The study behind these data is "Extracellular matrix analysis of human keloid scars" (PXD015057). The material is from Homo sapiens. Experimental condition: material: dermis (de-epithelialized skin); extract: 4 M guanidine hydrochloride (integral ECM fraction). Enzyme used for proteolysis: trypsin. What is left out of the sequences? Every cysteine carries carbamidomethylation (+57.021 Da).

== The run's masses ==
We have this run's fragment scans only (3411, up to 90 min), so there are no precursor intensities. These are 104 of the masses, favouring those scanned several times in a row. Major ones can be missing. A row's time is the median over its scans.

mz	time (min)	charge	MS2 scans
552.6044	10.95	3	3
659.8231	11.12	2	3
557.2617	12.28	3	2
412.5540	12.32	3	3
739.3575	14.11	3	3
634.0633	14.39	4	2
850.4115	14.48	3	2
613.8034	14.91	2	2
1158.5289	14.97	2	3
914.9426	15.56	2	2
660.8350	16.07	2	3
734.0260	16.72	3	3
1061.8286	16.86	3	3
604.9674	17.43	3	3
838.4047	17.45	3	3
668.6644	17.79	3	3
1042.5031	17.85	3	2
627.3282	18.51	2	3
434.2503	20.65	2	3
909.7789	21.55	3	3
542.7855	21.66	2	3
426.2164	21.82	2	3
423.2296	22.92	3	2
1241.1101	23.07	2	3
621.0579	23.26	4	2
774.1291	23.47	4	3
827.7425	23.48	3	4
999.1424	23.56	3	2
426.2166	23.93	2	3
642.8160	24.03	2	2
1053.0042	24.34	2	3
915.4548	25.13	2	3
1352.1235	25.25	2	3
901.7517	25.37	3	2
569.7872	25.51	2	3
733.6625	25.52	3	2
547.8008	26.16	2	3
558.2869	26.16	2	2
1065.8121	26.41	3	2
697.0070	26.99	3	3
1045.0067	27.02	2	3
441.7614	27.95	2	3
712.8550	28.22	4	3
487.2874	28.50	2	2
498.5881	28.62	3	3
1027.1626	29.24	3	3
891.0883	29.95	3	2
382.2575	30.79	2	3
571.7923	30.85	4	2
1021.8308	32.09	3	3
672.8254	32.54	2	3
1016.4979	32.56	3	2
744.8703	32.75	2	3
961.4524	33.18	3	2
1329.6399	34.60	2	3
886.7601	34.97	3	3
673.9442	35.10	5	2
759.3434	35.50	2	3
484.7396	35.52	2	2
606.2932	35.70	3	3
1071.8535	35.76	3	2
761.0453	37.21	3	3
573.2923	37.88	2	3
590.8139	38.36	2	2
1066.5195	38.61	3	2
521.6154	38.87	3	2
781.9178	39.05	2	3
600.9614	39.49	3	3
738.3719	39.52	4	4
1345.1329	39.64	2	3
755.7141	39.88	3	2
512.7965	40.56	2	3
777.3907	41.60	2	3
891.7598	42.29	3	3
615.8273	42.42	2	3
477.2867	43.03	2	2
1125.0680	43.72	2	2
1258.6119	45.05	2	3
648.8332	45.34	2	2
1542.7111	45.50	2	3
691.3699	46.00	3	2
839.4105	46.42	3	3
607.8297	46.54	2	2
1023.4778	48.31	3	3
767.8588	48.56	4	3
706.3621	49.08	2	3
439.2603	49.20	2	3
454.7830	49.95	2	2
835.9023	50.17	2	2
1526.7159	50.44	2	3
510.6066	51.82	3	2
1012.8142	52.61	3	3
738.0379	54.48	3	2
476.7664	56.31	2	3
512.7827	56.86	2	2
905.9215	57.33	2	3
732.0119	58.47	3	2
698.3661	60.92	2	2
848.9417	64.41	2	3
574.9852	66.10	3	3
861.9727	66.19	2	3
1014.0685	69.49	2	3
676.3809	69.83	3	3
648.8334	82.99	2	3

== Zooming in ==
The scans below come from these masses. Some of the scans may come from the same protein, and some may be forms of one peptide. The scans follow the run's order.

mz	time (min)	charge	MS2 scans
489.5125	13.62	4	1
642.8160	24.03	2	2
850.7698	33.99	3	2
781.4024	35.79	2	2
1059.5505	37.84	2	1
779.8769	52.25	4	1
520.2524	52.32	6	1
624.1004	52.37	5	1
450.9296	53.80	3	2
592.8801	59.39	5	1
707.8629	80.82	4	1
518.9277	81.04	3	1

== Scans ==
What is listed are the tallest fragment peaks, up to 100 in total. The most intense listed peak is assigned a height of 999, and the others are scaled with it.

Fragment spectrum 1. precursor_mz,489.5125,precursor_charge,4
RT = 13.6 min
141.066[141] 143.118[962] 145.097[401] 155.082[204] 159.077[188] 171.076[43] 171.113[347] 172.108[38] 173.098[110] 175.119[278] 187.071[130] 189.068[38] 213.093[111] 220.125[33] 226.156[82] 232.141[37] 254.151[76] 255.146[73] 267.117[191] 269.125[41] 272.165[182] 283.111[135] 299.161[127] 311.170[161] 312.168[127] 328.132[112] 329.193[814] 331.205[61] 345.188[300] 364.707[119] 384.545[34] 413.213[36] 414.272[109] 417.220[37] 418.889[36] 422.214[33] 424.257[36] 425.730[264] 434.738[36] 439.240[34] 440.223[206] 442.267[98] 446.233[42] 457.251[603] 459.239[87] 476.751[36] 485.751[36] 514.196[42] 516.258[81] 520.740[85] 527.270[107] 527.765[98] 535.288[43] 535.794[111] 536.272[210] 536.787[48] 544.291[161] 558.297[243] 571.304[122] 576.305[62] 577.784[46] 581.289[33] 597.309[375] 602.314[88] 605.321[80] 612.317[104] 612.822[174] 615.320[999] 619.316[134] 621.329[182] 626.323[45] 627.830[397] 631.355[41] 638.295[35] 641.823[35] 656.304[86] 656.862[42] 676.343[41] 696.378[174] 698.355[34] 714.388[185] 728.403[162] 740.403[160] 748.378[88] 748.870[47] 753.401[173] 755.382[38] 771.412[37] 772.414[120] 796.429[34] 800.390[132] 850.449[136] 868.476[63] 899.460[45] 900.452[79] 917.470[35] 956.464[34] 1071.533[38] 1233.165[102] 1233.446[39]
What each peak is: none
Plausible peptides: not identified

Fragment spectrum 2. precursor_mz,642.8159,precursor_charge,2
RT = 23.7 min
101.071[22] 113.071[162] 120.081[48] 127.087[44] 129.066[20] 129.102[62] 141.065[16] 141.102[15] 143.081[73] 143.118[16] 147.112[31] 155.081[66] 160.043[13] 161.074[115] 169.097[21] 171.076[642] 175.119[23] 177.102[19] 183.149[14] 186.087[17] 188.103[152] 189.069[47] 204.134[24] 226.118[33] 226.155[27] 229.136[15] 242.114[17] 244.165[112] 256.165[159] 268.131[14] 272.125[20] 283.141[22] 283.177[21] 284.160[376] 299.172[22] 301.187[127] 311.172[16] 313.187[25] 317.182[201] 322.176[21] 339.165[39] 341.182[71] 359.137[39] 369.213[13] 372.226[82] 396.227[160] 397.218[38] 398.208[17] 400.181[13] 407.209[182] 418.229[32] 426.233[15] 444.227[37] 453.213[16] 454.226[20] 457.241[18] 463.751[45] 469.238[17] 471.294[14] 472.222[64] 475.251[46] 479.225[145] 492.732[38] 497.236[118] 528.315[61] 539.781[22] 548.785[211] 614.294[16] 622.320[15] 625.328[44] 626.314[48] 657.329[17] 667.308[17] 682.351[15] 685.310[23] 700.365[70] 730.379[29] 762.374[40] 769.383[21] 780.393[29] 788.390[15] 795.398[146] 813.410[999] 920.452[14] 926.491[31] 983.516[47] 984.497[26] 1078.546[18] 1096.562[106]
What each peak is:
101.071: AG-CO internal
127.087: GP-CO internal
129.066: AG internal
129.102: y1-H2O
141.102: PA-CO internal
143.081: P(+15.99)G-CO internal
147.112: y1
155.081: GP internal
161.074: a2
169.097: PA internal
171.076: P(+15.99)G internal
189.069: b2
204.134: y2
226.118: GPA internal
268.131: P(+15.99)GP internal
272.125: GTP(+15.99) internal
283.141: GPAG internal
284.160: P(+15.99)GL internal
299.172: y3-H2O
317.182: y3
322.176: y7^2
339.165: P(+15.99)GPA internal
341.182: GLP(+15.99)G internal
359.137: b4
407.209: y9^2
418.229: y4
444.227: a5
454.226: P(+15.99)GLP(+15.99)G internal
457.241: y5-H2O
463.751: y10^2
472.222: b5
475.251: y5
497.236: P(+15.99)GPAGT internal
539.781: y12-H2O^2
548.785: y12^2
625.328: y7-H2O
626.314: y7-NH3
682.351: y8-H2O
700.365: y8
795.398: y9-H2O
813.410: y9
926.491: y10
983.516: y11
1078.546: y12-H2O
1096.562: y12
Plausible peptides:
1) GMP(+15.99)GLP(+15.99)GPAGTP(+15.99)GK - leaning

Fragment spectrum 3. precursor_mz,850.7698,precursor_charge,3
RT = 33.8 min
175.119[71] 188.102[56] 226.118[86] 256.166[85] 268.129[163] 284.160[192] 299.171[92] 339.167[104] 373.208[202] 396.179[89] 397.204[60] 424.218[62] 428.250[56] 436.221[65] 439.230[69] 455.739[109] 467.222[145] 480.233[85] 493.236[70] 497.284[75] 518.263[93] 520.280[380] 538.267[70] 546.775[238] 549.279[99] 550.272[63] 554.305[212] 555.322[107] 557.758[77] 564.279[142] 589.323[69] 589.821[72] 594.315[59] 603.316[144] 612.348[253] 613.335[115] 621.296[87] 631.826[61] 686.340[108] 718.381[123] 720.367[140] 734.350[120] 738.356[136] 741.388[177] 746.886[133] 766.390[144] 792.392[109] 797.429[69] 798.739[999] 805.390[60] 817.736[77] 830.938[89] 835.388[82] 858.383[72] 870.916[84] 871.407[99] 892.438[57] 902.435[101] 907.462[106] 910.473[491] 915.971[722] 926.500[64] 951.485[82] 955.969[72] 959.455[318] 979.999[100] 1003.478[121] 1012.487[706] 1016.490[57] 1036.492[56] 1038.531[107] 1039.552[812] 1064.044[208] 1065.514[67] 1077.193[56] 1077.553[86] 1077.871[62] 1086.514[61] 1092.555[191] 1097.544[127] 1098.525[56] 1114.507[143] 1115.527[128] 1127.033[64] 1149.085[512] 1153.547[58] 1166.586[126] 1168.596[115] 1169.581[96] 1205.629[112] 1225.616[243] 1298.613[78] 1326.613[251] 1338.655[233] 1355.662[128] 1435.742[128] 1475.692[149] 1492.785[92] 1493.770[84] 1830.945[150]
What each peak is:
175.119: y1
226.118: GPA internal
268.129: GPP(+15.99) internal
284.160: P(+15.99)GL internal
299.171: P(+15.99)GK internal
339.167: P(+15.99)GPA internal
424.218: b5
436.221: PP(+15.99)GPA internal
467.222: P(+15.99)GPAGA internal
493.236: PP(+15.99)GPAG internal
520.280: y10^2
555.322: y5
612.348: y6
718.381: y14^2
720.367: b9
741.388: y7
746.886: y15^2
766.390: y25^3
798.739: y26^3
830.938: y17^2
907.462: y19-NH3^2
915.971: y19^2
926.500: y9
951.485: y20^2
979.999: y21^2
1039.552: y10
1064.044: y23^2
1092.555: y24^2
1097.544: b14-H2O
1149.085: y25^2
1168.596: y11
1225.616: y12
1435.742: y14
1492.785: y15
1830.945: y19
Plausible peptides:
1) VGPP(+15.99)GPAGAP(+15.99)GPAGPLGEP(+15.99)GKEGPP(+15.99)GLR - leaning

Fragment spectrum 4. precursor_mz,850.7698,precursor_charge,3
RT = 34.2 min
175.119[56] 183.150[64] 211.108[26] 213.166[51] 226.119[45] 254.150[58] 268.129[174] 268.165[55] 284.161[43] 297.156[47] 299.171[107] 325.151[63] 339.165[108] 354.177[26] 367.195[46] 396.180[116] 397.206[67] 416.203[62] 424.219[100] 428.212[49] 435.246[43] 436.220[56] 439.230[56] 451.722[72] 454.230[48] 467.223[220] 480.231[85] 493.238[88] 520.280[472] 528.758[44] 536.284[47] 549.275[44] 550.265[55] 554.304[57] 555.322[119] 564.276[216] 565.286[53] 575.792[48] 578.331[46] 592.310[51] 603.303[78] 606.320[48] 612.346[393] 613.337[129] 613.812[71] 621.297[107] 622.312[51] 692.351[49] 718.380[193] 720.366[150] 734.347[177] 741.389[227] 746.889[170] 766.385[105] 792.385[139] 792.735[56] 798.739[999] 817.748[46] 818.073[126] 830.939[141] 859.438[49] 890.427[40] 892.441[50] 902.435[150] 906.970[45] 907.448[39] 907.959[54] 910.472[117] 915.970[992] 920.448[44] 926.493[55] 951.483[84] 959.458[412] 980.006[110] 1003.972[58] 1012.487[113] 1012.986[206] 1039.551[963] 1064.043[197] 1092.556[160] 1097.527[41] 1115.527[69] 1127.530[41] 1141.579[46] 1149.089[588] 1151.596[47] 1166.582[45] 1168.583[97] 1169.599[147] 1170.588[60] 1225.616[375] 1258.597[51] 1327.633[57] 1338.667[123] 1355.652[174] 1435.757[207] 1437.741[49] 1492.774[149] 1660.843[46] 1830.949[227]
What each peak is:
175.119: y1
211.108: PP(+15.99) internal
226.119: GPA internal
254.150: b3
268.129: GPP(+15.99) internal
268.165: GPL internal
284.161: P(+15.99)GL internal
297.156: PAGA internal
299.171: P(+15.99)GK internal
325.151: GPP(+15.99)G internal
339.165: P(+15.99)GPA internal
367.195: b4
397.206: PLGE internal
424.219: b5
428.212: EP(+15.99)GK internal
435.246: y8^2
436.220: PP(+15.99)GPA internal
467.223: P(+15.99)GPAGA internal
493.238: PP(+15.99)GPAG internal
520.280: y10^2
555.322: y5
575.792: y11-H2O^2
592.310: b7
612.346: y6
718.380: y14^2
720.366: b9
741.389: y7
746.889: y15^2
766.385: y25^3
798.739: y26^3
817.748: y27^3
830.939: y17^2
859.438: y18^2
890.427: b11
906.970: y19-H2O^2
907.448: y19-NH3^2
915.970: y19^2
926.493: y9
951.483: y20^2
980.006: y21^2
1039.551: y10
1064.043: y23^2
1092.556: y24^2
1097.527: b14-H2O
1149.089: y25^2
1168.583: y11
1225.616: y12
1435.757: y14
1492.774: y15
1660.843: y17
1830.949: y19
Plausible peptides:
1) VGPP(+15.99)GPAGAP(+15.99)GPAGPLGEP(+15.99)GKEGPP(+15.99)GLR - leaning

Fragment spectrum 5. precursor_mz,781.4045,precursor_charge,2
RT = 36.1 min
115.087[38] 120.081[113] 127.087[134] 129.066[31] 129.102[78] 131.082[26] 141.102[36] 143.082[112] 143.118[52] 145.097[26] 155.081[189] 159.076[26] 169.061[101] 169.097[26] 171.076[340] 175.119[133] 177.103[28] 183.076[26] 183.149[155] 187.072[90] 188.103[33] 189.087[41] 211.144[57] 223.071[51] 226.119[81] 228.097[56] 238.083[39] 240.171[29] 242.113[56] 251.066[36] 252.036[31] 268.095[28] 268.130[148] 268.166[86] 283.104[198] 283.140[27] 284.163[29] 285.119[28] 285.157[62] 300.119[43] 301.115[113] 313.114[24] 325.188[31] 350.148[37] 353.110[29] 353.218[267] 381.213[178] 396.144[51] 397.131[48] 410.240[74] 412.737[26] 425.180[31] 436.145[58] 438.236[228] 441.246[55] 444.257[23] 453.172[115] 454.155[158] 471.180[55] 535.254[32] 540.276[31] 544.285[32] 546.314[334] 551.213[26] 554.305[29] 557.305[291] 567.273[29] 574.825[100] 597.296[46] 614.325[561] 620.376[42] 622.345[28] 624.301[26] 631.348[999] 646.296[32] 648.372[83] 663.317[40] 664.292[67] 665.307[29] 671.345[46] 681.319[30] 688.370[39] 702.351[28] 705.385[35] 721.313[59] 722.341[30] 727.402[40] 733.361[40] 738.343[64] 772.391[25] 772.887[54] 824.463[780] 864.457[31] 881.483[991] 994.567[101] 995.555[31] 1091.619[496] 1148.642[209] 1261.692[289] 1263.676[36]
What each peak is:
127.087: GP-CO internal
143.082: P(+15.99)G-CO internal
155.081: GP internal
159.076: a2
169.061: b2-H2O
171.076: P(+15.99)G internal
175.119: y1
183.149: PL-CO internal
187.072: b2
211.144: PL internal
228.097: NP(+15.99) internal
268.130: P(+15.99)GP internal
268.166: GPL internal
283.104: b3-H2O
284.163: IGP(+15.99) internal
285.119: GNP(+15.99) internal
301.115: b3
325.188: GPLG internal
381.213: P(+15.99)GPL internal
397.131: b4-NH3
412.737: y8^2
438.236: P(+15.99)GPLG internal
441.246: y9^2
444.257: y4
453.172: b5-H2O
454.155: b5-NH3
471.180: b5
540.276: y5-NH3
546.314: y11^2
551.213: b6-NH3
557.305: y5
574.825: y12^2
597.296: y6-NH3
614.325: y6
631.348: y13^2
664.292: b7-NH3
681.319: b7
688.370: y14^2
721.313: b8-NH3
738.343: b8
772.391: parent-H2O^2
772.887: parent-NH3^2
824.463: y8
864.457: y9-NH3
881.483: y9
994.567: y10
1091.619: y11
1148.642: y12
1261.692: y13
Plausible peptides:
1) EGNP(+15.99)GPLGPIGP(+15.99)P(+15.99)GVR - leaning

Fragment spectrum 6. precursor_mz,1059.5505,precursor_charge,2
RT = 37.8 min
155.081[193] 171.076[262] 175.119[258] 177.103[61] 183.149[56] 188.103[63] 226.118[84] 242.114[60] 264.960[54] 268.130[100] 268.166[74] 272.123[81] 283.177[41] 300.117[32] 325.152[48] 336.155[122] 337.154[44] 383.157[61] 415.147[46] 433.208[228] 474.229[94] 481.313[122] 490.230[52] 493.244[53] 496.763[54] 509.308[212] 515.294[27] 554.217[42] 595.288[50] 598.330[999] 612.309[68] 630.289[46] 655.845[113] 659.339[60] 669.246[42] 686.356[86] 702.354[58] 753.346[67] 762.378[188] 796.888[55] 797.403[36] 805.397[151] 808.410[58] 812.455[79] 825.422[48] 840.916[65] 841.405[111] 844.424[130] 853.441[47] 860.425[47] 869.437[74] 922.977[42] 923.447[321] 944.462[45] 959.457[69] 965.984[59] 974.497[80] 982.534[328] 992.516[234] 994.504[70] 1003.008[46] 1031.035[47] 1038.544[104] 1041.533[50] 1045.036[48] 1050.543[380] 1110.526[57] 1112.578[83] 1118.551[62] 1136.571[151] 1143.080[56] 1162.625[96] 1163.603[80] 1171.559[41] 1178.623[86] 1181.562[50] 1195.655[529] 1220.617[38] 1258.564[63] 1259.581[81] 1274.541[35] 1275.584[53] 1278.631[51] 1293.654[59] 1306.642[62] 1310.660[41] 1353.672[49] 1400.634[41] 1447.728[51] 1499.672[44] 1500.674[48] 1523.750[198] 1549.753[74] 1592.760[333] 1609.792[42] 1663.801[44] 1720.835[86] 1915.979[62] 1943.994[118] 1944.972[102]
What each peak is:
155.081: GP internal
171.076: P(+15.99)G internal
175.119: y1
242.114: GAP(+15.99) internal
268.130: P(+15.99)GP internal
268.166: b3
300.117: P(+15.99)GE internal
325.152: GPP(+15.99)G internal
415.147: P(+15.99)GED internal
481.313: a6
509.308: b6
598.330: y12^2
655.845: y13^2
702.354: b15^2
796.888: y16-NH3^2
805.397: y16^2
812.455: y8
840.916: y17^2
860.425: y18-H2O^2
869.437: y18^2
923.447: b10
965.984: y20-NH3^2
974.497: y20^2
982.534: y10
994.504: y21-NH3^2
1003.008: y21^2
1050.543: parent-H2O^2
1118.551: b12-H2O
1136.571: b12
1178.623: y12-NH3
1195.655: y12
1293.654: y13-NH3
1306.642: b14
1592.760: y16-NH3
1609.792: y16
1663.801: y17-NH3
1720.835: y18-NH3
1915.979: a21
1943.994: b21
Plausible peptides:
1) LGPLGAP(+15.99)GEDGRP(+15.99)GPP(+15.99)GSIGIR - leaning

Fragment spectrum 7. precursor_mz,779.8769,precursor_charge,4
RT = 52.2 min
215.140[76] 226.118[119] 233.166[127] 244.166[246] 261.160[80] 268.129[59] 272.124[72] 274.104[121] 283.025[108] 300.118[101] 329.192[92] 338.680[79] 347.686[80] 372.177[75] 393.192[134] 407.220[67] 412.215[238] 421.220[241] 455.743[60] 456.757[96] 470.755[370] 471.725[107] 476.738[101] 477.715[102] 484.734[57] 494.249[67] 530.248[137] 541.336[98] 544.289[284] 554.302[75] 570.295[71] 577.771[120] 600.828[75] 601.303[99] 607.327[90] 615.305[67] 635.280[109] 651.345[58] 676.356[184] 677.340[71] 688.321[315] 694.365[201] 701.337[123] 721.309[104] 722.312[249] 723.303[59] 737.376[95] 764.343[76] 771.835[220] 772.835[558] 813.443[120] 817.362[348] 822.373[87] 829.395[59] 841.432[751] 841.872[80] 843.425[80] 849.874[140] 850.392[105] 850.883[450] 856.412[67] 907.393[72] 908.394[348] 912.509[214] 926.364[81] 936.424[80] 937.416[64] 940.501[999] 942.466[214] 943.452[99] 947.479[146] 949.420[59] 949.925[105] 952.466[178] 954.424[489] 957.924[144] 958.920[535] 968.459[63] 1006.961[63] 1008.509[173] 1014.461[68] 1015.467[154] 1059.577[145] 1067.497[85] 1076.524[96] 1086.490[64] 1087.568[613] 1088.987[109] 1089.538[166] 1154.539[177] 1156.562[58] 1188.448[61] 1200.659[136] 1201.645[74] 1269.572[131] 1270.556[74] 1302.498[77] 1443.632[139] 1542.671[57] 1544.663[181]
What each peak is:
215.140: LT internal
233.166: FL-CO internal
261.160: FL internal
272.124: DGV internal
274.104: TDG internal
338.680: b6-H2O^2
347.686: b6^2
393.192: y3
412.215: b7-H2O^2
421.220: b7^2
470.755: b8^2
477.715: y8^2
494.249: b4
530.248: y4
544.289: b9^2
577.771: y10^2
600.828: b10^2
607.327: b5
635.280: y11^2
676.356: b6-H2O
677.340: b6-NH3
688.321: y6
694.365: b6
721.309: y13^2
737.376: b13^2
771.835: y14^2
813.443: a7
817.362: y7
841.432: b7
849.874: y16^2
907.393: y17^2
912.509: a8
940.501: b8
954.424: y8
957.924: y18^2
1014.461: y19^2
1059.577: a9
1067.497: y9
1087.568: b9
1154.539: y10
1200.659: b10
1269.572: y11
1542.671: y14
Plausible peptides:
1) RHAELSFVFLTDGVTGN(+0.98)DSLHESAHSMR selected as M+2 - fairly confident

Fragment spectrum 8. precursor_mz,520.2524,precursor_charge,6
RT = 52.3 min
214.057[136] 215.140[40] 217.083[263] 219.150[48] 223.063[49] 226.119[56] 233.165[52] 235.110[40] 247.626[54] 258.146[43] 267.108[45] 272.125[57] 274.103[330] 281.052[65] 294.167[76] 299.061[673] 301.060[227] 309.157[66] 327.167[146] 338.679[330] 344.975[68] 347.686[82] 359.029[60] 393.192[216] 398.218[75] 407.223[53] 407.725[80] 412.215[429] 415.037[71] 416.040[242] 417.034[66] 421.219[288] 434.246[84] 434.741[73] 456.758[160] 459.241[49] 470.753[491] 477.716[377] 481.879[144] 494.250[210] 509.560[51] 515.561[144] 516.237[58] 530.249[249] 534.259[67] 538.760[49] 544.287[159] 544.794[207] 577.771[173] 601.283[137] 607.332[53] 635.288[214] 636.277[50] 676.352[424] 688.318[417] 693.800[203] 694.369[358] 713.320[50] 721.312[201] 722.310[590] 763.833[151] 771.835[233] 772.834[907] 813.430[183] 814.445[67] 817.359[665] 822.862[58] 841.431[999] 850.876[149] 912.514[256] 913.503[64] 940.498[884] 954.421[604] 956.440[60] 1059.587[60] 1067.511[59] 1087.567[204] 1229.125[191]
What each peak is:
215.140: LT internal
217.083: TD internal
247.626: b4^2
258.146: GVT internal
267.108: HE internal
272.125: DGV internal
274.103: TDG internal
294.167: b2
338.679: b6-H2O^2
347.686: b6^2
393.192: y3
412.215: b7-H2O^2
421.219: b7^2
470.753: b8^2
477.716: y8^2
494.250: b4
530.249: y4
534.259: y9^2
544.287: b9^2
544.794: b9^2 M+1
577.771: y10^2
601.283: y5
607.332: b5
635.288: y11^2
676.352: b6-H2O
688.318: y6
694.369: b6
721.312: y13^2
771.835: y14^2
813.430: a7
817.359: y7
841.431: b7
940.498: b8
954.421: y8
1067.511: y9
1087.567: b9
Plausible peptides:
1) RHAELSFVFLTDGVTGN(+0.98)DSLHESAHSMR selected as M+2 - fairly confident

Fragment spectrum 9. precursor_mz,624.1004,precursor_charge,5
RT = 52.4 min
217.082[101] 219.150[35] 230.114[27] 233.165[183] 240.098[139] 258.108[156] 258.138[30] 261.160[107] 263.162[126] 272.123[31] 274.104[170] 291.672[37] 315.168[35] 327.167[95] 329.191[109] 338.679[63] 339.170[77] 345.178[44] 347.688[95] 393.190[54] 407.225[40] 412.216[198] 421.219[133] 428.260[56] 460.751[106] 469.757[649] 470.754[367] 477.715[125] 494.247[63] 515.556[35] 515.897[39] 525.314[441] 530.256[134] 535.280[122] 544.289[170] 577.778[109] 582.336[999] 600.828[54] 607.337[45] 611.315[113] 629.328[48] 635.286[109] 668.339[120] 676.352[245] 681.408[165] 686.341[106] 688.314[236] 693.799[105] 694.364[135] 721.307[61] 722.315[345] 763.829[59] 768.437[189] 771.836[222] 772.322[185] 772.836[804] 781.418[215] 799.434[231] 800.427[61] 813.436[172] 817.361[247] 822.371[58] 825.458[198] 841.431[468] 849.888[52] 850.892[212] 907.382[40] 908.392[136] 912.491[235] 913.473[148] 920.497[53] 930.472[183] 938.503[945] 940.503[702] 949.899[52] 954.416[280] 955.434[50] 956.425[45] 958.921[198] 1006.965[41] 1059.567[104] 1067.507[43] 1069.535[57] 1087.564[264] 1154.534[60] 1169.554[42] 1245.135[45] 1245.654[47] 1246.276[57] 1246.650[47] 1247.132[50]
What each peak is:
230.114: y6^3
272.123: DGV internal
274.104: TDG internal
315.168: GVTG internal
338.679: b6-H2O^2
339.170: b6-NH3^2
347.688: b6^2
393.190: y3
412.216: b7-H2O^2
421.219: b7^2
470.754: b8^2
477.715: y8^2
494.247: b4
530.256: y4
535.280: b9-H2O^2
544.289: b9^2
577.778: y10^2
600.828: b10^2
607.337: b5
635.286: y11^2
676.352: b6-H2O
688.314: y6
694.364: b6
721.307: y13^2
771.836: y14^2
813.436: a7
817.361: y7
841.431: b7
849.888: y16^2
907.382: y17^2
940.503: b8
954.416: y8
1059.567: a9
1067.507: y9
1087.564: b9
1154.534: y10
Plausible peptides:
1) RHAELSFVFLTDGVTGN(+0.98)DSLHESAHSMR selected as M+2 - fairly confident

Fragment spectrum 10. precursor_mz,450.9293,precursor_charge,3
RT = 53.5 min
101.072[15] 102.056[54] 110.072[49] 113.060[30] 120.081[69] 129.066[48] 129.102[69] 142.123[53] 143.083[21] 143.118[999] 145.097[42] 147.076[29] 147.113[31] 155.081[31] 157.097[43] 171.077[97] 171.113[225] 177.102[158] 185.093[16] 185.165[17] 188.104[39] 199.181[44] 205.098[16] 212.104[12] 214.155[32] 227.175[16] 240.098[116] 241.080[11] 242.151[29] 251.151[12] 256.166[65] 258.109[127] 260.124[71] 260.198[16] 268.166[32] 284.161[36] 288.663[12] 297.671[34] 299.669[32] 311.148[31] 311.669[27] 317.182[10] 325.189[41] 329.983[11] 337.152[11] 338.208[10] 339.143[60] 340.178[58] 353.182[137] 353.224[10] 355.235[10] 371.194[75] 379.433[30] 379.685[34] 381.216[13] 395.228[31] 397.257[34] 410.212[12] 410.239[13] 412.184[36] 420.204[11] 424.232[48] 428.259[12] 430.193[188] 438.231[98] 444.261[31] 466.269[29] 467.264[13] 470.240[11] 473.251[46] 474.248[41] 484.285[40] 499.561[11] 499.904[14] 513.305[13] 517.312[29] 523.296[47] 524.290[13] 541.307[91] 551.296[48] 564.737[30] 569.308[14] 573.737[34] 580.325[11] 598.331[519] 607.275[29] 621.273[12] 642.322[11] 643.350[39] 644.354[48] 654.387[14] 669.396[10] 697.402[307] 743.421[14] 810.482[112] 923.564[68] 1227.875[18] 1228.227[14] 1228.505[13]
What each peak is:
101.072: Q immonium
102.056: E immonium
110.072: H immonium
129.102: y1-H2O
143.118: a2
147.113: y1
157.097: VG internal
171.113: b2
199.181: LL-CO internal
214.155: QL-CO internal
227.175: LL internal
240.098: EQ-H2O internal
242.151: QL internal
251.151: HL internal
258.109: EQ internal
260.198: y2
299.669: y6^2
339.143: GGSH internal
353.182: LEQ-H2O internal
355.235: QLL internal
371.194: LEQ internal
397.257: y3
467.264: y4-NH3
484.285: y4
513.305: a5
517.312: y10-H2O^2
523.296: b5-H2O
524.290: y5-NH3
541.307: b5
580.325: y6-H2O
598.331: y6
654.387: b6
697.402: y7
810.482: b8
923.564: y9
Plausible peptides:
1) GLEQLLVGGSHLK - confident

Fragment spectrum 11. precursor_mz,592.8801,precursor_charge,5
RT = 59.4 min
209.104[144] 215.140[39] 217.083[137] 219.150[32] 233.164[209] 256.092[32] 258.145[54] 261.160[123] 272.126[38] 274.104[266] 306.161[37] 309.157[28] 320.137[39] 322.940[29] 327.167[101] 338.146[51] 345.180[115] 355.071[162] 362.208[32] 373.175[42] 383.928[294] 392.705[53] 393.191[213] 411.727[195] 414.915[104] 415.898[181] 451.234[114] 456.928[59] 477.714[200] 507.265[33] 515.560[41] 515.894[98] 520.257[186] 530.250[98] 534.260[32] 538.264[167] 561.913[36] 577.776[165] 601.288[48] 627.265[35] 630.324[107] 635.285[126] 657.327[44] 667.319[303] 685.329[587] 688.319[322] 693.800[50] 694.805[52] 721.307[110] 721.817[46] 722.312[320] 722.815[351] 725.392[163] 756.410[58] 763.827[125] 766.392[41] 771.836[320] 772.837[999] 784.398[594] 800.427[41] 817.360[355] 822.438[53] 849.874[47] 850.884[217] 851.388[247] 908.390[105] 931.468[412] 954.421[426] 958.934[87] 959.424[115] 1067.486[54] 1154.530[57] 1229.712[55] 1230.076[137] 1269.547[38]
What each peak is:
209.104: b2
215.140: LT internal
217.083: TD internal
233.164: FL-CO internal
256.092: TDG-H2O internal
258.145: GVT internal
261.160: FL internal
272.126: DGV internal
274.104: TDG internal
306.161: y2
320.137: b3-H2O
338.146: b3
362.208: FLT internal
392.705: b7^2
393.191: y3
451.234: b4
477.714: y8^2
520.257: b5-H2O
530.250: y4
534.260: y9^2
538.264: b5
577.776: y10^2
601.288: y5
635.285: y11^2
667.319: b6-H2O
685.329: b6
688.319: y6
721.307: y13^2
766.392: b7-H2O
771.836: y14^2
784.398: b7
817.360: y7
849.874: y16^2
931.468: b8
954.421: y8
1154.530: y10
1269.547: y11
Plausible peptides:
1) HAELSFVFLTDGVTGN(+0.98)DSLHESAHSMR selected as M+2 - fairly confident

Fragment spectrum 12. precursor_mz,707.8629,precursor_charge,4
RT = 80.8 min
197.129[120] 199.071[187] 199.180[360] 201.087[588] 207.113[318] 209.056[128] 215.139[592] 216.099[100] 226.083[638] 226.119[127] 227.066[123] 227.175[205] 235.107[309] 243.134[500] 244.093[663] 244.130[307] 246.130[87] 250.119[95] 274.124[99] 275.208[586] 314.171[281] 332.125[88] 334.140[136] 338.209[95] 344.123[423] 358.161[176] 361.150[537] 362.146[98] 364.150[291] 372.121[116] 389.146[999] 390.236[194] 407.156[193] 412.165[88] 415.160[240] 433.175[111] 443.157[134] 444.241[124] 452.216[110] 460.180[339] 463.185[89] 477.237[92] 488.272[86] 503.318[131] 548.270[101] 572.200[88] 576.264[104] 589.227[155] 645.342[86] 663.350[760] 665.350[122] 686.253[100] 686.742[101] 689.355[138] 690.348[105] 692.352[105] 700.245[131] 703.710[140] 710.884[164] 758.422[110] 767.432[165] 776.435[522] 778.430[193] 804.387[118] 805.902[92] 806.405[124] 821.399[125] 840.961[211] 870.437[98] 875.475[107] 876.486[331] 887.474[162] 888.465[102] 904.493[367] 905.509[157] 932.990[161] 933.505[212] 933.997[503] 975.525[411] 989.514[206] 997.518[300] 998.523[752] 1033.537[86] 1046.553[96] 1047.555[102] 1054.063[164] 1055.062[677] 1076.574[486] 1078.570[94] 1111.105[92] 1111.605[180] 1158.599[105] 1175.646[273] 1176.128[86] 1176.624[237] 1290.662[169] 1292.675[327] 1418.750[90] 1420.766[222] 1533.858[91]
What each peak is:
216.099: a2
226.083: b2-H2O
227.066: b2-NH3
244.093: b2
275.208: y2
314.171: AEL internal
334.140: DAF internal
358.161: LED internal
364.150: YAE internal
389.146: b3-H2O
390.236: y3
407.156: b3
444.241: y7-NH3^2
460.180: b4-H2O
463.185: EDAF internal
477.237: YAEL internal
488.272: y8^2
503.318: y4
589.227: b5-H2O
645.342: y5-H2O
663.350: y5
665.350: y17^3
758.422: y6-H2O
776.435: y6
875.475: y15^2
887.474: y7-NH3
904.493: y7
932.990: y16^2
975.525: y8
997.518: y17^2
1054.063: y18^2
1076.574: y9
1158.599: y10-NH3
1175.646: y10
1290.662: y11
1418.750: y12
Plausible peptides:
1) ENYAELLEDAFLKN(+0.98)VTAQICIDKK selected as M+2 - fairly confident

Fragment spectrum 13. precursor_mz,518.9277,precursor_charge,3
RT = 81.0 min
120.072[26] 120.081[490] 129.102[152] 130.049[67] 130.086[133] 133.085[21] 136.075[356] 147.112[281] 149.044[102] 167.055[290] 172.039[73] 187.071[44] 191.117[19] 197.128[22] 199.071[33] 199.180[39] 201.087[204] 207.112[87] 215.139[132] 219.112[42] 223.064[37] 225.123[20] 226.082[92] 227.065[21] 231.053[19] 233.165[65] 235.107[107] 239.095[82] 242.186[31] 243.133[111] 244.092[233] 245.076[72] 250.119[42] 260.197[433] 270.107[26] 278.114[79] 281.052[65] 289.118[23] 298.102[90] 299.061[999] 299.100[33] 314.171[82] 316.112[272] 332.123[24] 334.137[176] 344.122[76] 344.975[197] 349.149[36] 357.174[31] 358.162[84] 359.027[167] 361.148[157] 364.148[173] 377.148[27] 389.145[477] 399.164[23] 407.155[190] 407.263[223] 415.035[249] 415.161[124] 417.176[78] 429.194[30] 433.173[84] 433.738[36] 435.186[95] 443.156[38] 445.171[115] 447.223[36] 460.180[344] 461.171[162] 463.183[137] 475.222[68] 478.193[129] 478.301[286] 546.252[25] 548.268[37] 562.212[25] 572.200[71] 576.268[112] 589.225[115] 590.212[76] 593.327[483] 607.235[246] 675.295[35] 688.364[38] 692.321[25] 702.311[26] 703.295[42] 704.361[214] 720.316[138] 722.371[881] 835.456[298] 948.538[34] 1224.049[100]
What each peak is:
120.081: F immonium
129.102: y1-H2O
130.086: y1-NH3
136.075: Y immonium
147.112: y1
187.071: DA internal
191.117: AF-CO internal
201.087: AE internal
207.112: YA-CO internal
215.139: EL-CO internal
219.112: AF internal
225.123: EL-H2O internal
226.082: b2-H2O
227.065: b2-NH3
235.107: YA internal
242.186: y2-H2O
243.133: EL internal
244.092: b2
245.076: ED internal
250.119: NY-CO internal
260.197: y2
278.114: NY internal
298.102: EDA-H2O internal
314.171: AEL internal
316.112: EDA internal
334.137: DAF internal
349.149: NYA internal
358.162: LED internal
364.148: YAE internal
389.145: b3-H2O
407.155: b3
407.263: y3
429.194: LEDA internal
447.223: DAFL internal
460.180: b4-H2O
461.171: b4-NH3
463.183: EDAF internal
478.193: b4
478.301: y4
589.225: b5-H2O
590.212: b5-NH3
593.327: y5
607.235: b5
692.321: a6
702.311: b6-H2O
703.295: b6-NH3
704.361: y6-H2O
720.316: b6
722.371: y6
835.456: y7
948.538: y8
Plausible peptides:
1) ENYAELLEDAFLK - confident

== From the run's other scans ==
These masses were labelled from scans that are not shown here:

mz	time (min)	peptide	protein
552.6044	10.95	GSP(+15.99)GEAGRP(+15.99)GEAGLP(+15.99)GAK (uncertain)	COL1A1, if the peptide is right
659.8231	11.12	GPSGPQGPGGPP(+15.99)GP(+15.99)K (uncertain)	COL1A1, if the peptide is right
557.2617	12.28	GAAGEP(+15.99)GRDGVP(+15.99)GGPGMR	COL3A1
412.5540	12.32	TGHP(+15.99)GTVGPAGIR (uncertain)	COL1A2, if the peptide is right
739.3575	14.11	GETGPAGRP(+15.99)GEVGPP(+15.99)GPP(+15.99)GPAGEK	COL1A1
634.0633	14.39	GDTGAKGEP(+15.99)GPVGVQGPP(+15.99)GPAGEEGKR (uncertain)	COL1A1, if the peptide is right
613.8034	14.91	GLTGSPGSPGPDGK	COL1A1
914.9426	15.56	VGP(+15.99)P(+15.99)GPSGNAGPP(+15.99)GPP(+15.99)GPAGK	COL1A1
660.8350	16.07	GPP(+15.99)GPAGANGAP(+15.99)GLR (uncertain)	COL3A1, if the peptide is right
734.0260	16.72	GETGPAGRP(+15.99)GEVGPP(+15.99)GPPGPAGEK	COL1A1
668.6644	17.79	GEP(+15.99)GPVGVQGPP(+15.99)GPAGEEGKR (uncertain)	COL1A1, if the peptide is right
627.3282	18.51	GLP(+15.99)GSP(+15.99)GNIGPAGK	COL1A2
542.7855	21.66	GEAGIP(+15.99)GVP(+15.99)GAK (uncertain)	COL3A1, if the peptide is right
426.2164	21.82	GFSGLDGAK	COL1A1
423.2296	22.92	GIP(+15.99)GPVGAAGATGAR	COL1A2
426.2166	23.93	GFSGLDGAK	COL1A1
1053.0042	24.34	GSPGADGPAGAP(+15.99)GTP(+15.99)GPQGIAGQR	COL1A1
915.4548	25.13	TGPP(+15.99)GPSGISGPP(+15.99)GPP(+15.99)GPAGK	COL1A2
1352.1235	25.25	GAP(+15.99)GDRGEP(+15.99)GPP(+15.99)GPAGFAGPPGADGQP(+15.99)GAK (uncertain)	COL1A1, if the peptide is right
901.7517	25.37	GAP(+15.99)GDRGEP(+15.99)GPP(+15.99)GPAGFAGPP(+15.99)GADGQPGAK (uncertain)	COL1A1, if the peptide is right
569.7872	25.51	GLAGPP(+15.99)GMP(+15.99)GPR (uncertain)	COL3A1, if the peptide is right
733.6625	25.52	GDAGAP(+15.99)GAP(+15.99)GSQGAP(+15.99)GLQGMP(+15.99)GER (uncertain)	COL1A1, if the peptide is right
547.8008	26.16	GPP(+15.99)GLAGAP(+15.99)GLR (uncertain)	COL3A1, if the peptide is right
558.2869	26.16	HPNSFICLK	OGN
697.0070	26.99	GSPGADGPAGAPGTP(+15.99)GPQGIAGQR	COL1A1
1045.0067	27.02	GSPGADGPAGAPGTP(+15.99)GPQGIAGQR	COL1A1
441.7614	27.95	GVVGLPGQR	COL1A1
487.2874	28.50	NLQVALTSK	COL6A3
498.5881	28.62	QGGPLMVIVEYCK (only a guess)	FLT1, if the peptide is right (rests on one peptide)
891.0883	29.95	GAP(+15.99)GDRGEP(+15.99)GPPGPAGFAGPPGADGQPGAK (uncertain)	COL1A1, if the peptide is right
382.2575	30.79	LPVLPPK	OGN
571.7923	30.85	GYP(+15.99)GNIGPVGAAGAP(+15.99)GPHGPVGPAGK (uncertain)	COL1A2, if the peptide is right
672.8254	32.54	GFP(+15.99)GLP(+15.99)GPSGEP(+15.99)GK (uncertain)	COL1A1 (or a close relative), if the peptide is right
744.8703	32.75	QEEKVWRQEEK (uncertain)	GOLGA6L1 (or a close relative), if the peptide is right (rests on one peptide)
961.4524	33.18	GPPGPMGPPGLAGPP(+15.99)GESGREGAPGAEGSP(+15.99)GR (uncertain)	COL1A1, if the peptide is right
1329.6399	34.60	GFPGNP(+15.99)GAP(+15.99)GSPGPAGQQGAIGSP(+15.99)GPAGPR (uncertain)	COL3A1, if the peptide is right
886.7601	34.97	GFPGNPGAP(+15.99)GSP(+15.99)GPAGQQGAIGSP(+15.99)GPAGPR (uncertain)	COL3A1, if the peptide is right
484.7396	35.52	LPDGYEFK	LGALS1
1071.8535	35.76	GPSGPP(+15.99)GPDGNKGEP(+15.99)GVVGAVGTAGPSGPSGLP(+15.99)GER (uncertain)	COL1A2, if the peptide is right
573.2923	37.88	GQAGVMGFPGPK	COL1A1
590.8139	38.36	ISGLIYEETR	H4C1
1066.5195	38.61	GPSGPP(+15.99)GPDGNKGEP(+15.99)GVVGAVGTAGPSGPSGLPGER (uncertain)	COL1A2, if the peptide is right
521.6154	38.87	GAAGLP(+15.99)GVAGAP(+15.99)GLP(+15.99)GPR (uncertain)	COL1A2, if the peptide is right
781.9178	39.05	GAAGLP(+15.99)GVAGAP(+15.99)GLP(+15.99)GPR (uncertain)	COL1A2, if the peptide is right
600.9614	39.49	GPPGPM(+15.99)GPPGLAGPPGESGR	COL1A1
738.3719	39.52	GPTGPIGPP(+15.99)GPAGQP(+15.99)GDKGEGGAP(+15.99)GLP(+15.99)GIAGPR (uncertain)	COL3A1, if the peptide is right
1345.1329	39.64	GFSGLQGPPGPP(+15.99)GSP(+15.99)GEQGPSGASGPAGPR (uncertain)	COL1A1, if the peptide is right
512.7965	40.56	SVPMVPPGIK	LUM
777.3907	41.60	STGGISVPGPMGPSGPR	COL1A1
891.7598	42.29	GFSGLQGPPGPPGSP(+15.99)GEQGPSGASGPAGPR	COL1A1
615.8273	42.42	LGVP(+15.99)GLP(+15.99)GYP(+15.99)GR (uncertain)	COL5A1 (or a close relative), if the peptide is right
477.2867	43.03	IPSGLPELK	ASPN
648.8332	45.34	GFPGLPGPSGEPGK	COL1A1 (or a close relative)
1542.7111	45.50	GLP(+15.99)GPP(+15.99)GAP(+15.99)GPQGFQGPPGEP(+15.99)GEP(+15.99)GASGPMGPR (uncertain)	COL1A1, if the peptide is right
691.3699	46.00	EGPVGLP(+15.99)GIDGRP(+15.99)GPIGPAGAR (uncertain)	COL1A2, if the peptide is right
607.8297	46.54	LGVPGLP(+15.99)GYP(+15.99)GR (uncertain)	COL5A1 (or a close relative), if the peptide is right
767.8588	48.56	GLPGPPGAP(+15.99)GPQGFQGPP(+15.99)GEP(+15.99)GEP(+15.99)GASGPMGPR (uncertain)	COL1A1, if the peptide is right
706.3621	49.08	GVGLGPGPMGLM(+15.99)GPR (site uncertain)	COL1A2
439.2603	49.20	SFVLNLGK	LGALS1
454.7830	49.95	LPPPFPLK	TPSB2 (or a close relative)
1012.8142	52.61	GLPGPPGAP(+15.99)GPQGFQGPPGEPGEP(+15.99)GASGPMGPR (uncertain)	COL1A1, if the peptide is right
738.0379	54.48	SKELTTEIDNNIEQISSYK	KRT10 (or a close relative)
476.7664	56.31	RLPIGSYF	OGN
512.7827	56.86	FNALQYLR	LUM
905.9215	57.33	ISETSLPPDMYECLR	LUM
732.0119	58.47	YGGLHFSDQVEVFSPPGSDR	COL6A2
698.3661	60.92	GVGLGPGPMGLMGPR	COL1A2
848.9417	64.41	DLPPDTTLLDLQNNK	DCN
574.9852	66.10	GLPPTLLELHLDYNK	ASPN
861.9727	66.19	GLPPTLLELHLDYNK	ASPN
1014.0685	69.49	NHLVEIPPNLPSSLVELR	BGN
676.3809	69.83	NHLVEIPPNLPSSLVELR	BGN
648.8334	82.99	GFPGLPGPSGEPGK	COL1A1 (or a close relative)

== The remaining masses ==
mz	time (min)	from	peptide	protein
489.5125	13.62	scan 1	unknown	-
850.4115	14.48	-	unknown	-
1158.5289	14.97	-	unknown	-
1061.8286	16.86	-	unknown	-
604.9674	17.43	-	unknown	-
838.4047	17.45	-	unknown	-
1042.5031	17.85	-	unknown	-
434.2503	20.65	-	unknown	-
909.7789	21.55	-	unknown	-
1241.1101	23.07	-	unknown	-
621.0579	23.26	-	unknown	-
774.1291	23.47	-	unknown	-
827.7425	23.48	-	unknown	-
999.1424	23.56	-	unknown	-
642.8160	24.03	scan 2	GMP(+15.99)GLP(+15.99)GPAGTP(+15.99)GK (uncertain)	COL5A2, if the peptide is right
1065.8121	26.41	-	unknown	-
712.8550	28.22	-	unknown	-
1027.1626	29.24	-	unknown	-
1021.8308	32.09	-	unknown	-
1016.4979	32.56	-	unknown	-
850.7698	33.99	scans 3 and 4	VGPP(+15.99)GPAGAP(+15.99)GPAGPLGEP(+15.99)GKEGPP(+15.99)GLR (uncertain)	COL5A2, if the peptide is right
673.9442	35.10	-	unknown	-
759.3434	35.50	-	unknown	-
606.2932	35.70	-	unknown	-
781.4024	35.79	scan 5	EGNP(+15.99)GPLGPIGP(+15.99)P(+15.99)GVR (uncertain)	COL5A2, if the peptide is right
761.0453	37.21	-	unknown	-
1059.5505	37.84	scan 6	LGPLGAP(+15.99)GEDGRP(+15.99)GPP(+15.99)GSIGIR (uncertain)	COL5A2, if the peptide is right
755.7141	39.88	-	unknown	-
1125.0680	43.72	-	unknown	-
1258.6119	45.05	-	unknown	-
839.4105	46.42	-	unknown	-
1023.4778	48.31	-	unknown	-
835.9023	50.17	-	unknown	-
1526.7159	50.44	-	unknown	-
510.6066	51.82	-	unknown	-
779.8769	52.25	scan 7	RHAELSFVFLTDGVTGN(+0.98)DSLHESAHSMR selected as M+2	COL6A2
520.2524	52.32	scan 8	RHAELSFVFLTDGVTGN(+0.98)DSLHESAHSMR selected as M+2	COL6A2
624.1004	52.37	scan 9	RHAELSFVFLTDGVTGN(+0.98)DSLHESAHSMR selected as M+2	COL6A2
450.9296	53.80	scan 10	GLEQLLVGGSHLK	COL6A1
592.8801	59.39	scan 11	HAELSFVFLTDGVTGN(+0.98)DSLHESAHSMR selected as M+2	COL6A2
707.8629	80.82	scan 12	ENYAELLEDAFLKN(+0.98)VTAQICIDKK selected as M+2	COL6A1
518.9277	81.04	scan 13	ENYAELLEDAFLK	COL6A1

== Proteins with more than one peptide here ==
- Scans 7, 8, 9 and 11: 2 peptides of Collagen alpha-2(VI) chain (COL6A2, P12110). These scans cover residues 938-965 of its 1019 residues.
- Scans 10, 12 and 13: 3 peptides of Collagen alpha-1(VI) chain (COL6A1, P12109). These scans cover residues 136-148 and 791-814 of its 1028 residues.